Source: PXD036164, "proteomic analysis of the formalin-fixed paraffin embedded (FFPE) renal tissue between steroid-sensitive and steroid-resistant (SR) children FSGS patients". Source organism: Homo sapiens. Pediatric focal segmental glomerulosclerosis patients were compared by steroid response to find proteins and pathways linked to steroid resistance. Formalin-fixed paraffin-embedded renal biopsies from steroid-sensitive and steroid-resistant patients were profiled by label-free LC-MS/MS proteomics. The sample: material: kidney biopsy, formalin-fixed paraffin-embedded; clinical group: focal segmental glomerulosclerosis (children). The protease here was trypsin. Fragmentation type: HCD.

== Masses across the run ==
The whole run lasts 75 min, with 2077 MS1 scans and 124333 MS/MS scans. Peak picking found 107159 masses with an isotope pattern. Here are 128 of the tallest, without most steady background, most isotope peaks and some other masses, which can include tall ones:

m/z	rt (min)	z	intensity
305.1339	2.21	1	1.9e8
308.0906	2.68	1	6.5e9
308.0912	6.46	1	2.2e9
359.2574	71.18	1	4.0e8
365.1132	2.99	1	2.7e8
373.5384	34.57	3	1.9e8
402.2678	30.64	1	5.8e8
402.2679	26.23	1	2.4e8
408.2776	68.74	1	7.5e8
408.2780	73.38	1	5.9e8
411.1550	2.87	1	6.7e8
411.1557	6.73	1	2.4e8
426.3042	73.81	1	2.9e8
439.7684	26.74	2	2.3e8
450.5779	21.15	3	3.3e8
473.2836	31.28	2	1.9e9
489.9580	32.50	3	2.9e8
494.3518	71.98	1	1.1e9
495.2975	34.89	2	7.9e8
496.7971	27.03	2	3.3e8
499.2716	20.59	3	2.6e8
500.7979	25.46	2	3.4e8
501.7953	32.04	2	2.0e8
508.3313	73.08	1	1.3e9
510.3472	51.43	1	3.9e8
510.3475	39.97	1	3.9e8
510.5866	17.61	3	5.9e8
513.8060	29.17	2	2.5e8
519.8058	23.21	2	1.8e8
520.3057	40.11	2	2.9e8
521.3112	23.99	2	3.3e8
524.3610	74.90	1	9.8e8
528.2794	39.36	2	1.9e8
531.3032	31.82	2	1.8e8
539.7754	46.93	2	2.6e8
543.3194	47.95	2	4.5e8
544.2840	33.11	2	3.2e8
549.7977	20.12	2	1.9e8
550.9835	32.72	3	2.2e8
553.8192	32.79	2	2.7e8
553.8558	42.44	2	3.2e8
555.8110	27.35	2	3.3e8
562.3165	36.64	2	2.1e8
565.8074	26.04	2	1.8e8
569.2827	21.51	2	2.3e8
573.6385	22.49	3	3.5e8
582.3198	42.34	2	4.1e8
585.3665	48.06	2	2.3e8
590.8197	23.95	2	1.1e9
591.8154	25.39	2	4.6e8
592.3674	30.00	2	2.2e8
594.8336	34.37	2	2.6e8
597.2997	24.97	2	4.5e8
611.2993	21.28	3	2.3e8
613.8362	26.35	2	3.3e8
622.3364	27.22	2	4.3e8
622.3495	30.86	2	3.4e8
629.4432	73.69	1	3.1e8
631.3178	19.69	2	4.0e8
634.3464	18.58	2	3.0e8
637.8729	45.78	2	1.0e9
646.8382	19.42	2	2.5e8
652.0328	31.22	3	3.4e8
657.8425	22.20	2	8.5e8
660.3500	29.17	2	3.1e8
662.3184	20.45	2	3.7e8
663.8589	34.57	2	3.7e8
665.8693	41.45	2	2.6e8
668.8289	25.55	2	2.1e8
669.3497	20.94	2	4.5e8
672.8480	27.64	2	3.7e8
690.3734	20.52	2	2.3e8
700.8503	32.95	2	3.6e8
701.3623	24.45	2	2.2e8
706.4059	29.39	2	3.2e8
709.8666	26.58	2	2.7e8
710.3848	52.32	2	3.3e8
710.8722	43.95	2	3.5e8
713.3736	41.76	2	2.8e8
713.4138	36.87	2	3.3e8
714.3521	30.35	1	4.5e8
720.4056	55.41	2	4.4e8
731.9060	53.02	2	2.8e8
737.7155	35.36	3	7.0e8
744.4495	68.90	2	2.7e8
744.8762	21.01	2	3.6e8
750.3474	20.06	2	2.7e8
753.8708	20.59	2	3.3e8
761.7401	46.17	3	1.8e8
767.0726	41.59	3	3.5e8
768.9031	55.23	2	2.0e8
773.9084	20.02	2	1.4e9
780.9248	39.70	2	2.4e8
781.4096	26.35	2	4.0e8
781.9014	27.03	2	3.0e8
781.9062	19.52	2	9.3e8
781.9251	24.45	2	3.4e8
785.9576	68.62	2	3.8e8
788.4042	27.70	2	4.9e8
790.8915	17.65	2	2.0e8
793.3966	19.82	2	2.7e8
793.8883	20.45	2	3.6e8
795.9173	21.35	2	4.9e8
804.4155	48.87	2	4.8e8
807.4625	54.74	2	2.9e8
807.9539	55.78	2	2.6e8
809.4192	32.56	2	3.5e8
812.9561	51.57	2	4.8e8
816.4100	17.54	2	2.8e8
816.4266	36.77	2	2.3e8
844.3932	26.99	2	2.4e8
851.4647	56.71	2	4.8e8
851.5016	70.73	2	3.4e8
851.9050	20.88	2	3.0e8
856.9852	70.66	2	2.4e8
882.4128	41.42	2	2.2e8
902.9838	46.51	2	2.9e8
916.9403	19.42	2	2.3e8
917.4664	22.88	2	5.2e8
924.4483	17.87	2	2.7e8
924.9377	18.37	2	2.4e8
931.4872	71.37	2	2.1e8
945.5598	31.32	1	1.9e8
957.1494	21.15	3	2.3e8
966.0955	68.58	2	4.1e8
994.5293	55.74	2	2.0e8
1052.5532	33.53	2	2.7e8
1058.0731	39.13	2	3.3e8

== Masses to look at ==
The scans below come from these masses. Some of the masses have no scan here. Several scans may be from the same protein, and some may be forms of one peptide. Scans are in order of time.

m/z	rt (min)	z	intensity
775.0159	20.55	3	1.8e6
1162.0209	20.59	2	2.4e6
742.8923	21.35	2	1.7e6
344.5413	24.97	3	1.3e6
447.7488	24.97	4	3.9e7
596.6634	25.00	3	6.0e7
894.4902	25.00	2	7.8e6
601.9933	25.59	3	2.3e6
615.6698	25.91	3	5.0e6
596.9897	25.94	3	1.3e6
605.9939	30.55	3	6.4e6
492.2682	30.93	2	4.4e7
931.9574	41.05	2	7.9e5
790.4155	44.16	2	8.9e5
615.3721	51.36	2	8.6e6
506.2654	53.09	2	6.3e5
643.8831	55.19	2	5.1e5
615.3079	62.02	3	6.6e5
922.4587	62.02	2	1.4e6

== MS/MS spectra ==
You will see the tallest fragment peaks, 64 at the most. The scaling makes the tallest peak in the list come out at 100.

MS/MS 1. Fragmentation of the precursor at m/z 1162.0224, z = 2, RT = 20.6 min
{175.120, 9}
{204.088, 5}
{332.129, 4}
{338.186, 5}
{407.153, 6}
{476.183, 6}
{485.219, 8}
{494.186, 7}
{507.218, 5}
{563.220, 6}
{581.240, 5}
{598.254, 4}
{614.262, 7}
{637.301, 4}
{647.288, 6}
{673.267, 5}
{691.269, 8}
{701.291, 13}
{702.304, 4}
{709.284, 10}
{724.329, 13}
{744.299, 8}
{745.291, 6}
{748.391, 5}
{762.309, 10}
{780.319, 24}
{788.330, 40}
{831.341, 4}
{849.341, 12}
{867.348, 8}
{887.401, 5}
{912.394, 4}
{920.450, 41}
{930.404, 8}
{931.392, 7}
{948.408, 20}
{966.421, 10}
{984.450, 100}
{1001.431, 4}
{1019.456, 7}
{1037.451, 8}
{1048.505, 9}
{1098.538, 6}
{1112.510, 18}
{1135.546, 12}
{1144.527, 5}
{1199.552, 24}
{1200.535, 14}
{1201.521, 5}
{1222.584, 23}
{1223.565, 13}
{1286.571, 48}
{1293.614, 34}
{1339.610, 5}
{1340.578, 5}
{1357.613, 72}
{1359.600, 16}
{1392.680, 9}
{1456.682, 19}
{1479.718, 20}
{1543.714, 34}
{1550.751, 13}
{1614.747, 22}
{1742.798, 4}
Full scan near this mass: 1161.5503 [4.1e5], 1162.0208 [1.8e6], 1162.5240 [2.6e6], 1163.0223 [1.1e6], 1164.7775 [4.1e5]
Annotated peaks: {"175.120": "y1 +R", "338.186": "y2 +Y", "485.219": "y3 +M(ox)", "614.262": "y4 +E", "701.291": "y5 +S", "788.330": "y6 +S", "887.401": "y7 +V", "984.450": "y8 +P", "1112.510": "y9 +Q", "1199.552": "y10 +S", "1286.571": "y11 +S", "1357.613": "y12 +A", "1456.682": "y13 +V", "1543.714": "y14 +S", "1614.747": "y15 +A", "1742.798": "y16 +Q", "407.153": "b4", "494.186": "b5 +S", "709.284": "b7 +SQ", "780.319": "b8 +A", "867.348": "b9 +S", "966.421": "b10 +V", "1037.451": "b11 +A", "637.301": "y5-CH4SO", "724.329": "y6-CH4SO", "920.450": "y8-CH4SO", "1048.505": "y9-CH4SO", "1135.546": "y10-CH4SO", "1293.614": "y12-CH4SO", "1339.610": "y12-H2O", "1340.578": "y12-NH3", "1392.680": "y13-CH4SO", "1479.718": "y14-CH4SO", "1550.751": "y15-CH4SO", "332.129": "b3-H2O", "476.183": "b5-H2O", "563.220": "b6-H2O", "691.269": "b7-H2O", "762.309": "b8-H2O", "849.341": "b9-H2O", "948.408": "b10-H2O", "1019.456": "b11-H2O"}
Leading candidate: DSFGSSQASVASSQPVSSEM(ox)YR
Reliability: 99%
Also possible: -
Source protein: Disabled homolog 2 (DAB2, P98082)

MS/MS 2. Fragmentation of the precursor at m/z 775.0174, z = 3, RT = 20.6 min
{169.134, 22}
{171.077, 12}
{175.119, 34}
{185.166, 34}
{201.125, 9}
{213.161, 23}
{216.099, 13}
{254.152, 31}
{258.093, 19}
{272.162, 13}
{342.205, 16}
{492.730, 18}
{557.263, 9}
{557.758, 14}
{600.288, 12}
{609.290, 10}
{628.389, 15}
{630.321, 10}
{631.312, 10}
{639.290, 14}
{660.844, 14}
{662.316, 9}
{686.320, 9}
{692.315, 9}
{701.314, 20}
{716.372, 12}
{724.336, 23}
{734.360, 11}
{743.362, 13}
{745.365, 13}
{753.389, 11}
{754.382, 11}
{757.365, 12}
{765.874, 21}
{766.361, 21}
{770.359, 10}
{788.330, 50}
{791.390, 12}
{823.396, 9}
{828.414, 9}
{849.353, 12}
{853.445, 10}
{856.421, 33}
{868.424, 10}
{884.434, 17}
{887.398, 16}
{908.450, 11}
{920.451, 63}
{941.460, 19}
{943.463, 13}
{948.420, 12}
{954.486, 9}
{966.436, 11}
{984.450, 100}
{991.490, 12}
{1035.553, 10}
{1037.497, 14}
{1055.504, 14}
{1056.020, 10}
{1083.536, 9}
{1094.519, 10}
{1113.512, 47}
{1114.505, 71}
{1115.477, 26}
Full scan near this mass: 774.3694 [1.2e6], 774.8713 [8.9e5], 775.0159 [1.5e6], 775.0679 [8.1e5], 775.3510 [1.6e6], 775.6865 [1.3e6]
The same neutral mass as scan 1, in a different charge state and at about the same time. Recurring here: scan 1's y1, y6, y7 and y8.
Annotated peaks: {"175.119": "y1 +R", "788.330": "y6", "887.398": "y7 +V", "984.450": "y8 +P", "492.730": "y8²⁺", "823.396": "y7-CH4SO", "920.451": "y8-CH4SO", "966.436": "y8-H2O", "948.420": "b10-H2O"}
Leading candidate: DSFGSSQASVASSQPVSSEM(ox)YR
Reliability: 60%
Also possible: -
Source protein: Disabled homolog 2 (DAB2, P98082), if the peptide is right

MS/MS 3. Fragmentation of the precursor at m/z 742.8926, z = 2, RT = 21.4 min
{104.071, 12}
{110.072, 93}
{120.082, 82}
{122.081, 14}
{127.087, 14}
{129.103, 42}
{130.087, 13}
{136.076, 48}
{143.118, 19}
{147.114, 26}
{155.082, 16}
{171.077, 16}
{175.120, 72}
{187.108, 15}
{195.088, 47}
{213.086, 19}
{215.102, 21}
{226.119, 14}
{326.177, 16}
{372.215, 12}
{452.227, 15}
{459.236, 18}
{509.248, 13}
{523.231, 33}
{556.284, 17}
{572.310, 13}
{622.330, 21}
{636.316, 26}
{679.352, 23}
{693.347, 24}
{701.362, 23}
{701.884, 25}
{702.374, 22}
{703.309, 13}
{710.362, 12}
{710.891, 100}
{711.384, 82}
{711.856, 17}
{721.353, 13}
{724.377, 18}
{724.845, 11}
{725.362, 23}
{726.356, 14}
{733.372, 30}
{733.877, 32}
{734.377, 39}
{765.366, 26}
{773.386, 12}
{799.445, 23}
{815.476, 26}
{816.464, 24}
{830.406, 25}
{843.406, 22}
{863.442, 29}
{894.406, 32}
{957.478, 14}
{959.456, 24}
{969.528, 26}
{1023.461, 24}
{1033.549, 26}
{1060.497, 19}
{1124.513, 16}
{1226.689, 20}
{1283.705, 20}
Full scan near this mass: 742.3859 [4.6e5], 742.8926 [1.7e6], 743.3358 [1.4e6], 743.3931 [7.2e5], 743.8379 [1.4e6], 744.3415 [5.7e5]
Annotated peaks: {"175.120": "y1 +R", "863.442": "y9", "1033.549": "y11 +GL", "195.088": "b2 +HG", "452.227": "b5 +GSL", "509.248": "b6 +G", "622.330": "b7 +L", "679.352": "b8 +G", "799.445": "y9-CH4SO", "1226.689": "y14-CH4SO", "1283.705": "y15-CH4SO", "710.891": "parent-CH4SO²⁺", "733.877": "parent-H2O²⁺", "734.377": "parent-NH3²⁺", "110.072": "imm. H"}
Leading candidate: HGGSLGLGLAAM(ox)GTAR
Reliability: 90%
Also possible: -
Source protein: 26S proteasome non-ATPase regulatory subunit 1 (PSMD1, Q99460)

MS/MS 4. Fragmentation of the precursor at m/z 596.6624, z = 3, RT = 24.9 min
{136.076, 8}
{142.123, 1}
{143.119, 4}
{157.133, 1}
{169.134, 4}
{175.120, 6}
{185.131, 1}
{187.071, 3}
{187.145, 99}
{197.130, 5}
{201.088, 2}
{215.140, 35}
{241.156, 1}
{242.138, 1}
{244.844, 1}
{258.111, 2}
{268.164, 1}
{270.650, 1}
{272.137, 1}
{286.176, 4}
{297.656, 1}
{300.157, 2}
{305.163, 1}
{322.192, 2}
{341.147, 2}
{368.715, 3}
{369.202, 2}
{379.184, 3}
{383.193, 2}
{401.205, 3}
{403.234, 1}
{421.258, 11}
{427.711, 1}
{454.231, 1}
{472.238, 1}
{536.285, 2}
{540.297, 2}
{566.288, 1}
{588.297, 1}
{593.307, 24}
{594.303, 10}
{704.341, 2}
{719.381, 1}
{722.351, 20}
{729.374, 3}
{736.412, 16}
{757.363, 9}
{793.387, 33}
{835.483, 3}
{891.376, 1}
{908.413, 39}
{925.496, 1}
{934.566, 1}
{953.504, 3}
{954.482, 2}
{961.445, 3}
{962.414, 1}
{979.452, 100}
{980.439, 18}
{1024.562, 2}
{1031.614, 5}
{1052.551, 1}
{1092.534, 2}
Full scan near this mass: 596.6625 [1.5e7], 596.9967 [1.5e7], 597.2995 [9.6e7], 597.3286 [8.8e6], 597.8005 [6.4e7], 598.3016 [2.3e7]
Annotated peaks: {"175.120": "y1 +R", "403.234": "y3 +LD", "540.297": "y4 +H", "270.650": "y4²⁺", "736.412": "y6 +PV", "368.715": "y6²⁺", "835.483": "y7 +V", "934.566": "y8 +V", "1031.614": "y9 +P", "272.137": "b2 +RD", "594.303": "b5 +PPQ", "297.656": "b5²⁺", "757.363": "b6 +Y", "379.184": "b6²⁺", "427.711": "b7²⁺ +P", "953.504": "b8 +V", "1052.551": "b9 +V", "719.381": "y6-NH3", "729.374": "a6", "925.496": "a8", "1024.562": "a9", "136.076": "imm. Y"}
Leading candidate: RDPPQYPVVPVHLDR
Reliability: 90%
Also possible: -
Source protein: Non-secretory ribonuclease (RNASE2, P10153)
Likely interfering peptide: TLADAEGDVFR, charge 2, m/z 597.30; its peaks: b2 215.140, b3 286.176, b4 401.205, y3 421.258, y4 536.285, y5 593.307, y6 722.351, y7 793.387, y8 908.413, y9 979.452, y10 1092.534

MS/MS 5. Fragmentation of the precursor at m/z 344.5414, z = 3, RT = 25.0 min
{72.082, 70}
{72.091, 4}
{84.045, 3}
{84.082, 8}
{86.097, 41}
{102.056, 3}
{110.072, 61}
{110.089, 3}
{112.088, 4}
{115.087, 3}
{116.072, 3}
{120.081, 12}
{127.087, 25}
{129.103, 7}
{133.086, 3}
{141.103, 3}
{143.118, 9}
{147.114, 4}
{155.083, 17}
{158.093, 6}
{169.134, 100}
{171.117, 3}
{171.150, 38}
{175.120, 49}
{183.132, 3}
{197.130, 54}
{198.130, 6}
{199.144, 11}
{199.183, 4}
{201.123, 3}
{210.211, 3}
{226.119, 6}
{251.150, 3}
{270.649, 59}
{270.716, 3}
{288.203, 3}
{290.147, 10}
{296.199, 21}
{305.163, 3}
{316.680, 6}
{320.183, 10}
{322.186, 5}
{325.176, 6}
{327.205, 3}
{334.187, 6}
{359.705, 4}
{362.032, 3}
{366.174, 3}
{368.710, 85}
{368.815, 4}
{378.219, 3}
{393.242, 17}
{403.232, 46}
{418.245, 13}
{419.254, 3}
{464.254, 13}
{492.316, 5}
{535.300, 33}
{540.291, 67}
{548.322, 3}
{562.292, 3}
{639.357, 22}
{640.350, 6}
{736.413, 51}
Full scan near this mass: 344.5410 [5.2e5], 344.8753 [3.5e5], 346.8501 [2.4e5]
Compared with scan 4, the neutral mass is about 756.36 Da lighter. Shared peaks include that scan's y1, y3, y4, y4²⁺, y6 and y6²⁺.
Annotated peaks: {"175.120": "y1 +R", "290.147": "y2 +D", "403.232": "y3 +L", "540.291": "y4 +H", "270.649": "y4²⁺", "639.357": "y5 +V", "320.183": "y5²⁺", "736.413": "y6 +P", "368.710": "y6²⁺", "418.245": "y7²⁺ +V", "197.130": "b2 +PV", "296.199": "b3 +V", "492.316": "b5 +PV", "158.093": "y1-NH3", "359.705": "y6-H2O²⁺", "169.134": "a2", "171.150": "int VV-CO", "199.144": "int VV", "251.150": "int HL", "334.187": "int PVH", "72.082": "imm. V", "86.097": "imm. L/I", "110.072": "imm. H", "112.088": "imm. R-NH3"}
Leading candidate: PVVPVHLDR
Reliability: 99%
Also possible: -
Source protein: Non-secretory ribonuclease (RNASE2, P10153)

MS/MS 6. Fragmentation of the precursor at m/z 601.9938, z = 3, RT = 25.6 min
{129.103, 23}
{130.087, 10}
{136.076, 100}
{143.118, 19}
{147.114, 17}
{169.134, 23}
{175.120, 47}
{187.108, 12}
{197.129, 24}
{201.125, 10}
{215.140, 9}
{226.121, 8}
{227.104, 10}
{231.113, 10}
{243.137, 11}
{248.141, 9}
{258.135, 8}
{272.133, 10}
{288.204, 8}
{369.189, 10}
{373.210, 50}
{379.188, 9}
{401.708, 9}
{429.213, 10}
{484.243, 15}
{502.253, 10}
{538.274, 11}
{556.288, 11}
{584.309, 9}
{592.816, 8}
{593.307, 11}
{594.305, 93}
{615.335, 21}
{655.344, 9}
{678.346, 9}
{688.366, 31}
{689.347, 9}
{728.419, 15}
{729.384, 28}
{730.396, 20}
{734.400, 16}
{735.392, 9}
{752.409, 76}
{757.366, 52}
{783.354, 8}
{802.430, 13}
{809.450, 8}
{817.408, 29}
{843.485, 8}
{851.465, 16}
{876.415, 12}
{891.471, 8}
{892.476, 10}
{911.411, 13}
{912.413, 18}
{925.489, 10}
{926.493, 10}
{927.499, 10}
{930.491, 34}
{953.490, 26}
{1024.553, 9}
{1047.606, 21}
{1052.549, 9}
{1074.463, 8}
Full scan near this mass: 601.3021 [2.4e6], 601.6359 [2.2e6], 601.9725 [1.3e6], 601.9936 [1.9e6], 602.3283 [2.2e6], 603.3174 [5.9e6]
Against scan 4, the neutral mass is about 15.99 Da heavier. Shared peaks include that scan's b2, b5, b6, b6²⁺, b8, b9 and y1. Moved by the same mass: that scan's y4 to 556.288, y6 to 752.409, y7 to 851.465, y9 to 1047.606.
Annotated peaks: {"175.120": "y1 +R", "556.288": "y4 +H(ox)LD", "655.344": "y5 +V", "752.409": "y6 +P", "851.465": "y7 +V", "1047.606": "y9 +PV", "272.133": "b2 +RD", "369.189": "b3 +P", "594.305": "b5 +PQ", "757.366": "b6 +Y", "379.188": "b6²⁺", "953.490": "b8 +PV", "1052.549": "b9 +V", "538.274": "y4-H2O", "734.400": "y6-H2O", "735.392": "y6-NH3", "925.489": "a8", "169.134": "int PV-CO", "197.129": "int PV", "226.121": "int PQ", "136.076": "imm. Y", "926.493": "a8 13C", "927.499": "a8 13C2"}
Leading candidate: RDPPQYPVVPVH(ox)LDR
Reliability: 70%
Also possible: -
Source protein: Non-secretory ribonuclease (RNASE2, P10153), if the peptide is right

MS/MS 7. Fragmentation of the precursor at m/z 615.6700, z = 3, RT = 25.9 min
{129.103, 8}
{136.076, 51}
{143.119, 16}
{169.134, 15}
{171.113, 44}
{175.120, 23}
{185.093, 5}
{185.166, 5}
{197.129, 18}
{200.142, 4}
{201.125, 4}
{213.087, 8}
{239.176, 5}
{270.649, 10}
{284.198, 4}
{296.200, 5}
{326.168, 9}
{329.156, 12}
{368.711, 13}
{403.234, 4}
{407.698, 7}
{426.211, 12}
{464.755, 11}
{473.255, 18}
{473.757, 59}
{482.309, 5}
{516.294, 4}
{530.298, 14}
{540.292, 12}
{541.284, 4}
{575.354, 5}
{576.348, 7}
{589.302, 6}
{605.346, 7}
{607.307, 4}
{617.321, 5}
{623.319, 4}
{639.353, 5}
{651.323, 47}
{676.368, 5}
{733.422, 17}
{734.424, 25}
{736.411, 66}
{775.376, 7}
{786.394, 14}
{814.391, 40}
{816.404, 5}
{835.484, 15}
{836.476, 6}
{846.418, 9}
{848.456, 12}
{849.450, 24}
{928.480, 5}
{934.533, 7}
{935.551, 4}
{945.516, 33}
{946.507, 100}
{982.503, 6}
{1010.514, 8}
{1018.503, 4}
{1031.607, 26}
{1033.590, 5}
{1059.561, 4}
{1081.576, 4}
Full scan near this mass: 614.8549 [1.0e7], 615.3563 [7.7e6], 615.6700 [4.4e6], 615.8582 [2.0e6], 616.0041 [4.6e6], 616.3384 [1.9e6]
Against scan 4, the neutral mass is about 57.02 Da heavier. The peaks in common include that scan's y1, y3, y4, y4²⁺, y6, y6²⁺, y7 and y9. Moved by the same mass, divided by the ion's charge: scan 4's b2 to 329.156, b5 to 651.323, b5²⁺ to 326.168, b6 to 814.391, b6²⁺ to 407.698.
Annotated peaks: {"175.120": "y1 +R", "403.234": "y3 +LD", "540.292": "y4 +H", "270.649": "y4²⁺", "639.353": "y5 +V", "736.411": "y6 +P", "368.711": "y6²⁺", "835.484": "y7 +V", "1031.607": "y9 +PV", "329.156": "b2 +(cam)-RD", "426.211": "b3 +P", "651.323": "b5 +PQ", "326.168": "b5²⁺", "814.391": "b6 +Y", "407.698": "b6²⁺", "1010.514": "b8 +PV", "786.394": "a6", "296.200": "int PVV", "136.076": "imm. Y"}
Leading candidate: (cam)-RDPPQYPVVPVHLDR
Reliability: 60%
Also possible: RD(cam)PPQYPVVPVHLDR, probability 10%
The site of the modification is ambiguous.
Source protein: Non-secretory ribonuclease (RNASE2, P10153), if the peptide is right

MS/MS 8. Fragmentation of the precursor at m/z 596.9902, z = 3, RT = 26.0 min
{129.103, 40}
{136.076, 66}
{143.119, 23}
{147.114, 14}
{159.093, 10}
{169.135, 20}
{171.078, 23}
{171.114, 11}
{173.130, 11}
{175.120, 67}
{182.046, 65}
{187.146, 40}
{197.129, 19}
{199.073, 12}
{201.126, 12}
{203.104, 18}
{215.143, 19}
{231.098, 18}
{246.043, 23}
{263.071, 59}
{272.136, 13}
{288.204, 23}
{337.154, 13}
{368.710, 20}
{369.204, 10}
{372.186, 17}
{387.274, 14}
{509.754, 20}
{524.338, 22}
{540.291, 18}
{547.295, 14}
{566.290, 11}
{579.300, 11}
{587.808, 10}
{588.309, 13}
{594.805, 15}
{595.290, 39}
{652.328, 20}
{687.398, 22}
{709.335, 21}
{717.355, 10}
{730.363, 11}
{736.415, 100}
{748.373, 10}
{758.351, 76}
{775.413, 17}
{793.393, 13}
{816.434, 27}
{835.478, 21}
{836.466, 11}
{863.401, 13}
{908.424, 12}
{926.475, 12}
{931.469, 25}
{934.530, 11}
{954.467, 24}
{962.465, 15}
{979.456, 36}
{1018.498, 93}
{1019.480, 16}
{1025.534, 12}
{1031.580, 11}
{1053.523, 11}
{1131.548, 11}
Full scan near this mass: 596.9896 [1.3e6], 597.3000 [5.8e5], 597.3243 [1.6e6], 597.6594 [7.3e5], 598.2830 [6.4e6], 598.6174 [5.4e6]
Relative to scan 4, this peptide measures about 0.98 Da heavier. Recurring here: scan 4's b2, y1, y4, y6, y6²⁺ and y7. Moved by the same mass: scan 4's b5 to 595.290, b6 to 758.351, b8 to 954.467, b9 to 1053.523.
Annotated peaks: {"175.120": "y1 +R", "540.291": "y4 +HLD", "736.415": "y6 +PV", "368.710": "y6²⁺", "835.478": "y7 +V", "934.530": "y8 +V", "272.136": "b2 +RD", "595.290": "b5 +PPQ(deam)", "758.351": "b6 +Y", "954.467": "b8 +PV", "1053.523": "b9 +V", "926.475": "a8", "136.076": "imm. Y"}
Leading candidate: RDPPQ(deam)YPVVPVHLDR
Reliability: 95%
Also possible: -
Source protein: Non-secretory ribonuclease (RNASE2, P10153)

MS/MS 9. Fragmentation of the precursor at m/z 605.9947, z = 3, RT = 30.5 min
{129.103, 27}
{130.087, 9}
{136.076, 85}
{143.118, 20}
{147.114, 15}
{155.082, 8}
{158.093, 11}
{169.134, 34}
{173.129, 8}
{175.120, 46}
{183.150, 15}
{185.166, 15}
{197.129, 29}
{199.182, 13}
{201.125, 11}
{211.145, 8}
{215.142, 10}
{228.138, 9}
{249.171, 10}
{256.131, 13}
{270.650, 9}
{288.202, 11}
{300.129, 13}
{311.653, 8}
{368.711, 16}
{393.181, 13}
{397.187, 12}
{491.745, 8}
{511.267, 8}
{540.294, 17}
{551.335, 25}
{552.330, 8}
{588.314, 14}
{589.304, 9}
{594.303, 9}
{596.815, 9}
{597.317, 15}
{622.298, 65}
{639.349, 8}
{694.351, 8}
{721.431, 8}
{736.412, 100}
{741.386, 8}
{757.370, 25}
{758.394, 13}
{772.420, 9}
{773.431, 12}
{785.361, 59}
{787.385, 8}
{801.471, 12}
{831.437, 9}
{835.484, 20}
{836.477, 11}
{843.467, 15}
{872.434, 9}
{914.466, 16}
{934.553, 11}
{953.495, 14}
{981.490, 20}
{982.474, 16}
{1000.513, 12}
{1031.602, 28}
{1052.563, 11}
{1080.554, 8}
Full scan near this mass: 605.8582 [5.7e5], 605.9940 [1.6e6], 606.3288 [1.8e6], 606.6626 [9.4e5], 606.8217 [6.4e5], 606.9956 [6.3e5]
Compared with scan 4, the neutral mass is about 28.00 Da heavier. The peaks in common include scan 4's y1, y4, y4²⁺, y6, y6²⁺, y7, y8 and y9. Moved by the same mass, divided by the ion's charge: that scan's b2 to 300.129, b5 to 622.298, b5²⁺ to 311.653, b6 to 785.361, b6²⁺ to 393.181.
Annotated peaks: {"175.120": "y1 +R", "540.294": "y4 +HLD", "270.650": "y4²⁺", "736.412": "y6 +PV", "368.711": "y6²⁺", "835.484": "y7 +V", "934.553": "y8 +V", "1031.602": "y9 +P", "300.129": "b2 +(fo)-RD", "397.187": "b3 +P", "622.298": "b5 +PQ", "311.653": "b5²⁺", "785.361": "b6 +Y", "393.181": "b6²⁺", "981.490": "b8 +PV", "1080.554": "b9 +V", "589.304": "b10²⁺ +P", "158.093": "y1-NH3", "594.303": "a5", "757.370": "a6", "953.495": "a8", "1052.563": "a9", "169.134": "int PV-CO", "197.129": "int PV", "136.076": "imm. Y"}
Leading candidate: (fo)-RDPPQYPVVPVHLDR
Reliability: 85%
Also possible: -
Source protein: Non-secretory ribonuclease (RNASE2, P10153)

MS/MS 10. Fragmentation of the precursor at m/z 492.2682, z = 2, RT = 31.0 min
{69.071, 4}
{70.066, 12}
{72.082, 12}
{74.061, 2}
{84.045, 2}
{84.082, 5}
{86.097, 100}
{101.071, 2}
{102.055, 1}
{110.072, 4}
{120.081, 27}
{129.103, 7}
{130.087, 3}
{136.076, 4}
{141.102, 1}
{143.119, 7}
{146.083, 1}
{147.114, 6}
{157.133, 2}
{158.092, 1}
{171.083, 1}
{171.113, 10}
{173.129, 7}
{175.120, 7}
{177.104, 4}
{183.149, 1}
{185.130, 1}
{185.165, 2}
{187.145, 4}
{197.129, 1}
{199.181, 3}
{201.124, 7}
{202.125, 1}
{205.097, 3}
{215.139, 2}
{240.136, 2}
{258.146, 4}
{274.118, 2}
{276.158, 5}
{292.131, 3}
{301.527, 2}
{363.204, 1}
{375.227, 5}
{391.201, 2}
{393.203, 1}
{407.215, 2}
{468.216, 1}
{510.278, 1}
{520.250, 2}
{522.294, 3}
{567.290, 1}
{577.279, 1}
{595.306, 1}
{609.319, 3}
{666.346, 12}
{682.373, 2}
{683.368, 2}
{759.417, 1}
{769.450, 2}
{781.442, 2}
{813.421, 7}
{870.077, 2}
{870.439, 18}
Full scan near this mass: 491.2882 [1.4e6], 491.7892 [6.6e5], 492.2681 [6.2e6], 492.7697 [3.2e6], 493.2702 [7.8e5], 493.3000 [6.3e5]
Annotated peaks: {"147.114": "y1 +K", "276.158": "y2 +E", "375.227": "y3 +V", "522.294": "y4 +F", "609.319": "y5 +S", "666.346": "y6 +G", "813.421": "y7 +F", "407.215": "y7²⁺", "870.439": "y8 +G", "171.113": "b2 +IG", "129.103": "y1-H2O", "130.087": "y1-NH3", "258.146": "y2-H2O", "143.119": "a2", "177.104": "int GF-CO", "205.097": "int GF", "274.118": "int FGS-H2O", "292.131": "int FGS", "391.201": "int GSFV", "72.082": "imm. V", "84.045": "imm. E-H2O", "84.082": "imm. K-NH3", "86.097": "imm. L/I", "102.055": "imm. E", "120.081": "imm. F"}
Leading candidate: IGFGSFVEK
Reliability: 65%
Also possible: LGFGSFVEK, probability 30%
The sequence fits with Ile and with Leu.
Source protein: Integrin beta-1 (ITGB1, P05556) (or a close relative)

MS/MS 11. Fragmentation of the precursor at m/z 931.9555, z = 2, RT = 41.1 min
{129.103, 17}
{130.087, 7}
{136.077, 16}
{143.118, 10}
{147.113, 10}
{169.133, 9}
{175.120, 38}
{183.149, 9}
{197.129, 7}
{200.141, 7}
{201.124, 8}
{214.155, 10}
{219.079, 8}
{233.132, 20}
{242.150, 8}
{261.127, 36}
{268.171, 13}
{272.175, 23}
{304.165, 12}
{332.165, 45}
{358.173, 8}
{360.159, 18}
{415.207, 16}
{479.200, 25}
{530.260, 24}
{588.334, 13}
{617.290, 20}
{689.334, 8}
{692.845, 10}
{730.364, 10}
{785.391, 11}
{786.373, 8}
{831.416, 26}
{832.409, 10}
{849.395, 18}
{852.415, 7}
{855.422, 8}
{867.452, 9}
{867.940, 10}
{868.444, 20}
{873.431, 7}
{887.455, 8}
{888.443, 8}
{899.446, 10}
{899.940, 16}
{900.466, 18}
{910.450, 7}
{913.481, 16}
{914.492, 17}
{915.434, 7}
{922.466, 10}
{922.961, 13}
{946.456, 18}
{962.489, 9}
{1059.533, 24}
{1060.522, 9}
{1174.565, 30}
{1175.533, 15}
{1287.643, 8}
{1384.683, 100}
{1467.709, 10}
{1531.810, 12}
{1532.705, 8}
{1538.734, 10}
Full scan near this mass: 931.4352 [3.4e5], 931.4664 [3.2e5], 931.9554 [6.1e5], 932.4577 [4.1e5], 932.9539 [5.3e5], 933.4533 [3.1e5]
Annotated peaks: {"175.120": "y1 +R", "304.165": "y2 +E", "530.260": "y4 +PE", "617.290": "y5 +S", "730.364": "y6 +L", "831.416": "y7 +T", "946.456": "y8 +D", "1059.533": "y9 +L", "1174.565": "y10 +D", "1287.643": "y11 +I", "1384.683": "y12 +P", "692.845": "y12²⁺", "261.127": "b2 +M(ox)L", "332.165": "b3 +A", "479.200": "b4 +M(ox)", "689.334": "b6 +PI", "197.129": "b2-CH4SO", "899.446": "b8-H2O", "233.132": "a2", "922.961": "parent-H2O²⁺", "201.124": "int LS", "219.079": "int AM(ox)"}
Leading candidate: M(ox)LAM(ox)PIDLDTLSPEER
Reliability: 99%
Also possible: -
Source protein: Large ribosomal subunit protein mL55 (MRPL55, Q7Z7F7)

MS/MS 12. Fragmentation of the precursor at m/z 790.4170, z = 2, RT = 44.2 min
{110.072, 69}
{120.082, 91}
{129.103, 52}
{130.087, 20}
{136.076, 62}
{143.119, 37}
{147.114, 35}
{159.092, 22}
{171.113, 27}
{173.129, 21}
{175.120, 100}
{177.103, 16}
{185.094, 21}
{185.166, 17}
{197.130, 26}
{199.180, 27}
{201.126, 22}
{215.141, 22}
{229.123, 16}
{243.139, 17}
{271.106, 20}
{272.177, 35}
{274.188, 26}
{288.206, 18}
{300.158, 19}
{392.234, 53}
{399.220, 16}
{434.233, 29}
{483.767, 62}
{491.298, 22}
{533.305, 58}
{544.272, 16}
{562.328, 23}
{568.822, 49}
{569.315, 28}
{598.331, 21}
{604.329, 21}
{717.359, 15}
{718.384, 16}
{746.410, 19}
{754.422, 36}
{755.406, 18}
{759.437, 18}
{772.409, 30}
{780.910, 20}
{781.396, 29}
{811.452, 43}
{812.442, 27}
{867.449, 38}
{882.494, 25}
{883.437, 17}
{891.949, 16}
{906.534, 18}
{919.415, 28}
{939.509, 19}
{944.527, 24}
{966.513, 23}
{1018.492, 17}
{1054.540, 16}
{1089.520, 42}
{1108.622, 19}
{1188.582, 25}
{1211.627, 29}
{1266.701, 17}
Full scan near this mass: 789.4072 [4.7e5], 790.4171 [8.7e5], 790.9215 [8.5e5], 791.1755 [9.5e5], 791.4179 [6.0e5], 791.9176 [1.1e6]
Annotated peaks: {"175.120": "y1 +R", "274.188": "y2 +V", "717.359": "y6", "919.415": "y8 +SD", "1018.492": "y9 +V", "1089.520": "y10 +A", "1188.582": "y11 +V", "392.234": "b3 +(fo)-LLH", "491.298": "b4 +V", "562.328": "b5 +A", "944.527": "b9-H2O", "781.396": "parent-H2O²⁺", "110.072": "imm. H"}
Leading candidate: (fo)-LLHVAVSDVNDDVR
Reliability: 70%
Also possible: -
Source protein: 26S proteasome non-ATPase regulatory subunit 1 (PSMD1, Q99460), if the peptide is right

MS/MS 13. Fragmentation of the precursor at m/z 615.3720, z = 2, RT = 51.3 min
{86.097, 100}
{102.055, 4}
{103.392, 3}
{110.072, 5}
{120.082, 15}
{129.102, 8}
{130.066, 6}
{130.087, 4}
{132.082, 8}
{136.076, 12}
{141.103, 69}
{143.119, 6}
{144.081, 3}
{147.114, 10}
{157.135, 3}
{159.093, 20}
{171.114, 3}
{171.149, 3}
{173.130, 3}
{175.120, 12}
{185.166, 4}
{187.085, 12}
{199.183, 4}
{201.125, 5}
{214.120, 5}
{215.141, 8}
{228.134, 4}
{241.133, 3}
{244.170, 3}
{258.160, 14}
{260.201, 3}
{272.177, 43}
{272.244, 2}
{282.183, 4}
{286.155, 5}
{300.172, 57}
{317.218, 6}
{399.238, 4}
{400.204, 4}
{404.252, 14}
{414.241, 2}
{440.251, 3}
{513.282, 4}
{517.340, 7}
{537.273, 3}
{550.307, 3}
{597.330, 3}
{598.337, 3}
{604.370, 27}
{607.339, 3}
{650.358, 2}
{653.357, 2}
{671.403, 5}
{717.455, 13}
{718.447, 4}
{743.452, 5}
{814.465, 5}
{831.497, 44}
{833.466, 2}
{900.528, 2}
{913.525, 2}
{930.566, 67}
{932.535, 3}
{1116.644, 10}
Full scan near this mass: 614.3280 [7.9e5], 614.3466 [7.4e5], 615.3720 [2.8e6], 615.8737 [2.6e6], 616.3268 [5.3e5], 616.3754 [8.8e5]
Annotated peaks: {"147.114": "y1 +K", "260.201": "y2 +I", "317.218": "y3 +G", "404.252": "y4 +S", "517.340": "y5 +L", "604.370": "y6 +S", "717.455": "y7 +I", "831.497": "y8 +N", "930.566": "y9 +V", "1116.644": "y10 +W", "300.172": "b2 +IW", "399.238": "b3 +V", "513.282": "b4 +N", "913.525": "b8", "129.102": "y1-H2O", "130.087": "y1-NH3", "814.465": "y8-NH3", "550.307": "y10-NH3²⁺", "272.177": "a2", "143.119": "int GI-CO", "171.114": "int GI", "173.130": "int IS-CO", "201.125": "int IS", "214.120": "int VN", "228.134": "int NI", "258.160": "int WV-CO", "286.155": "int WV", "86.097": "imm. L/I", "159.093": "imm. W"}
Leading candidate: IWVNISLSGIK
Reliability: 99%
Also possible: -
Source protein: Disabled homolog 2 (DAB2, P98082)

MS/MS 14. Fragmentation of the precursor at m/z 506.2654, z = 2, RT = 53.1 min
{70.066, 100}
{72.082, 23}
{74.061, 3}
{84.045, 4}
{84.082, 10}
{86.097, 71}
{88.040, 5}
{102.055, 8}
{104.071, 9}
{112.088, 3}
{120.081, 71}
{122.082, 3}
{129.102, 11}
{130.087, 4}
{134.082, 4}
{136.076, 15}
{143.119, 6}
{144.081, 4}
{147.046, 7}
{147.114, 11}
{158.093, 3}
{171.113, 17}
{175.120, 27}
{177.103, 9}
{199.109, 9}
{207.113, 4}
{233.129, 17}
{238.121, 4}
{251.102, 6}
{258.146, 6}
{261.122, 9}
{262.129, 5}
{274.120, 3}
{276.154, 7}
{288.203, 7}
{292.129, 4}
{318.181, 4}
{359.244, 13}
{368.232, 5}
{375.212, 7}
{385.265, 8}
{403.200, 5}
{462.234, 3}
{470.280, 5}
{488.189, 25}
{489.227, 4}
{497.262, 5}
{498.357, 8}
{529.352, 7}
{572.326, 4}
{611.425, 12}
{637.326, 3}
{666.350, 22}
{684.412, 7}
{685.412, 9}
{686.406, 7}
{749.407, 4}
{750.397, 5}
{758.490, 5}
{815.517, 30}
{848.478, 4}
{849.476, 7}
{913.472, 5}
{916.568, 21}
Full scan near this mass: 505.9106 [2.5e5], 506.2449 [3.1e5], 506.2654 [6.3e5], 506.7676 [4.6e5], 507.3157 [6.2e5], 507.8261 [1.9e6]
Annotated peaks: {"147.114": "y1 +K", "276.154": "y2 +E", "666.350": "y6", "199.109": "b2 +(fo)-IG", "403.200": "b4 +FG", "129.102": "y1-H2O", "130.087": "y1-NH3", "258.146": "y2-H2O", "171.113": "a2", "318.181": "a3", "497.262": "parent-H2O²⁺", "274.120": "int FGS-H2O", "292.129": "int FGS", "72.082": "imm. V", "84.045": "imm. E-H2O", "84.082": "imm. K-NH3", "86.097": "imm. L/I", "102.055": "imm. E", "120.081": "imm. F"}
Leading candidate: (fo)-IGFGSFVEK
Reliability: 70%
Also possible: -
Source protein: Integrin beta-1 (ITGB1, P05556) (or a close relative), if the peptide is right

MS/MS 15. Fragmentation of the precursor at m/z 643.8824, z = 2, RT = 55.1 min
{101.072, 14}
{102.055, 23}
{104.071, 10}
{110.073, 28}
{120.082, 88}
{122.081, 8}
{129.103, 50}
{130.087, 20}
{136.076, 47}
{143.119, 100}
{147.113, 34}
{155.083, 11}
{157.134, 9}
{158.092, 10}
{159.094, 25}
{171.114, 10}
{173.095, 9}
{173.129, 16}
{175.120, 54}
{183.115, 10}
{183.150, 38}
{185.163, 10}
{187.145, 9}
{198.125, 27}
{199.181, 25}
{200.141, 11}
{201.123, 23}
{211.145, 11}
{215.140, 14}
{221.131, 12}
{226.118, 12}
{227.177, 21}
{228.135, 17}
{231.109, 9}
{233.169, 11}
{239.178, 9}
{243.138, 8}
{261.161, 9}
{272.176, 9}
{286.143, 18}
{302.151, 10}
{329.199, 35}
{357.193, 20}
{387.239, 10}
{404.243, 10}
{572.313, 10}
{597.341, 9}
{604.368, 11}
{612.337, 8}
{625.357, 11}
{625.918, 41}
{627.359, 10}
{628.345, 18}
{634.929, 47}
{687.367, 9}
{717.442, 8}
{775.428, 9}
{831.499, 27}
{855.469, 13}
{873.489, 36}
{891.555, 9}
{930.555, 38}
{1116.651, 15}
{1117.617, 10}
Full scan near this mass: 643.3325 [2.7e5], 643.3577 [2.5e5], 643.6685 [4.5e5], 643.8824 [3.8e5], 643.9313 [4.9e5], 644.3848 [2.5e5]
Relative to scan 13, this peptide measures about 57.02 Da heavier. Recurring here: scan 13's y1, y4, y6, y7, y8, y9 and y10. Moved by the same mass: scan 13's b2 to 357.193.
Annotated peaks: {"147.113": "y1 +K", "404.243": "y4 +SGI", "604.368": "y6 +SL", "717.442": "y7 +I", "831.499": "y8 +N", "930.555": "y9 +V", "1116.651": "y10 +W", "171.114": "b1 +(cam)-I", "357.193": "b2 +W", "129.103": "y1-H2O", "130.087": "y1-NH3", "143.119": "a1", "329.199": "a2", "159.094": "imm. W"}
Leading candidate: (cam)-IWVNISLSGIK
Reliability: 85%
Also possible: -
Source protein: Disabled homolog 2 (DAB2, P98082)

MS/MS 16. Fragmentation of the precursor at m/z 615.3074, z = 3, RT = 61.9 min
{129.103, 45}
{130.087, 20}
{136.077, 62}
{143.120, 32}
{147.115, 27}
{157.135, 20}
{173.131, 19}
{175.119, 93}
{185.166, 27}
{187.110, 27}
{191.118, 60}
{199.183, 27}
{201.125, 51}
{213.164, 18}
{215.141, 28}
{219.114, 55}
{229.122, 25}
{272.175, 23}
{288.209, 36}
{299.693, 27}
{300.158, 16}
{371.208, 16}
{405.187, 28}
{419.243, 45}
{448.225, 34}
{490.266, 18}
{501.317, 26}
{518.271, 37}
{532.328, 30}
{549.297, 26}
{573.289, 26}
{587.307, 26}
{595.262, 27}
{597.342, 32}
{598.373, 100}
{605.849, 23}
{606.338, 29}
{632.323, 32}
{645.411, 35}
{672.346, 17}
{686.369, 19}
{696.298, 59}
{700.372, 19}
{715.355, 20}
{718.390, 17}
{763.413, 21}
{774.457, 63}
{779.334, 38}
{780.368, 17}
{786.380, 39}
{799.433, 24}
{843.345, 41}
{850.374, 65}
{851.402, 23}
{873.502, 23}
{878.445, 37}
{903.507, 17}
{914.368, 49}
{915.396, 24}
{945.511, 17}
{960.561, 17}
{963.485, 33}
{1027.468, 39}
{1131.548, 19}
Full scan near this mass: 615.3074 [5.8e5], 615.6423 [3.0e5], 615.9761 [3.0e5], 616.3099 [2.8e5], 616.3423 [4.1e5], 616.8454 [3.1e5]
Annotated peaks: {"175.119": "y1 +R", "448.225": "y4 +SGE", "595.262": "y5 +M(ox)", "696.298": "y6 +T", "843.345": "y7 +M(ox)", "914.368": "y8 +A", "1027.468": "y9 +L", "219.114": "b2 +FA", "405.187": "b4 +AD", "518.271": "b5 +I", "718.390": "b7 +IS", "700.372": "b7-H2O", "799.433": "b8-H2O", "191.118": "a2", "300.158": "int ADI"}
Leading candidate: FAADIISVLAM(ox)TM(ox)SGER
Reliability: 99%
Also possible: -
Source protein: 26S proteasome non-ATPase regulatory subunit 2 (PSMD2, Q13200)

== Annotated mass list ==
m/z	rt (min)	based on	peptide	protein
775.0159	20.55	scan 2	DSFGSSQASVASSQPVSSEM(ox)YR (uncertain)	DAB2, if the peptide is right
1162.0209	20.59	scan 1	DSFGSSQASVASSQPVSSEM(ox)YR	DAB2
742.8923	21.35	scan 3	HGGSLGLGLAAM(ox)GTAR	PSMD1
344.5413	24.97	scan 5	PVVPVHLDR	RNASE2
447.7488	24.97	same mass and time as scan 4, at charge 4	RDPPQYPVVPVHLDR	RNASE2
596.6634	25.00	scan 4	RDPPQYPVVPVHLDR	RNASE2
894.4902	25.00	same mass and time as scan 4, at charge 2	RDPPQYPVVPVHLDR	RNASE2
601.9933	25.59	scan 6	RDPPQYPVVPVH(ox)LDR (uncertain)	RNASE2, if the peptide is right
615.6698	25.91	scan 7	(cam)-RDPPQYPVVPVHLDR (uncertain)	RNASE2, if the peptide is right
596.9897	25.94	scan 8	RDPPQ(deam)YPVVPVHLDR	RNASE2
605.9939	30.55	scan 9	(fo)-RDPPQYPVVPVHLDR	RNASE2
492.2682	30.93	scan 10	IGFGSFVEK (I or L uncertain)	ITGB1 (or a close relative)
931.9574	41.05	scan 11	M(ox)LAM(ox)PIDLDTLSPEER	MRPL55
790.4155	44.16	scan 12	(fo)-LLHVAVSDVNDDVR (uncertain)	PSMD1, if the peptide is right
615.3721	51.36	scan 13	IWVNISLSGIK	DAB2
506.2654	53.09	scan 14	(fo)-IGFGSFVEK (uncertain)	ITGB1 (or a close relative), if the peptide is right
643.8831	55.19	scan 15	(cam)-IWVNISLSGIK	DAB2
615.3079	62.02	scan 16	FAADIISVLAM(ox)TM(ox)SGER	PSMD2
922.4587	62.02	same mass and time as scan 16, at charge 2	FAADIISVLAM(ox)TM(ox)SGER	PSMD2

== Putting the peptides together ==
- Scans 1, 13 and 15: 2 peptides of Disabled homolog 2 (DAB2, P98082). These scans cover residues 93-103 and 741-762 of its 770 residues. Scan 2 may belong here too.
- Scans 4, 5, 8 and 9: 2 peptides of Non-secretory ribonuclease (RNASE2, P10153). These scans cover residues 145-159 of its 161 residues. Scans 6 and 7 may belong here too.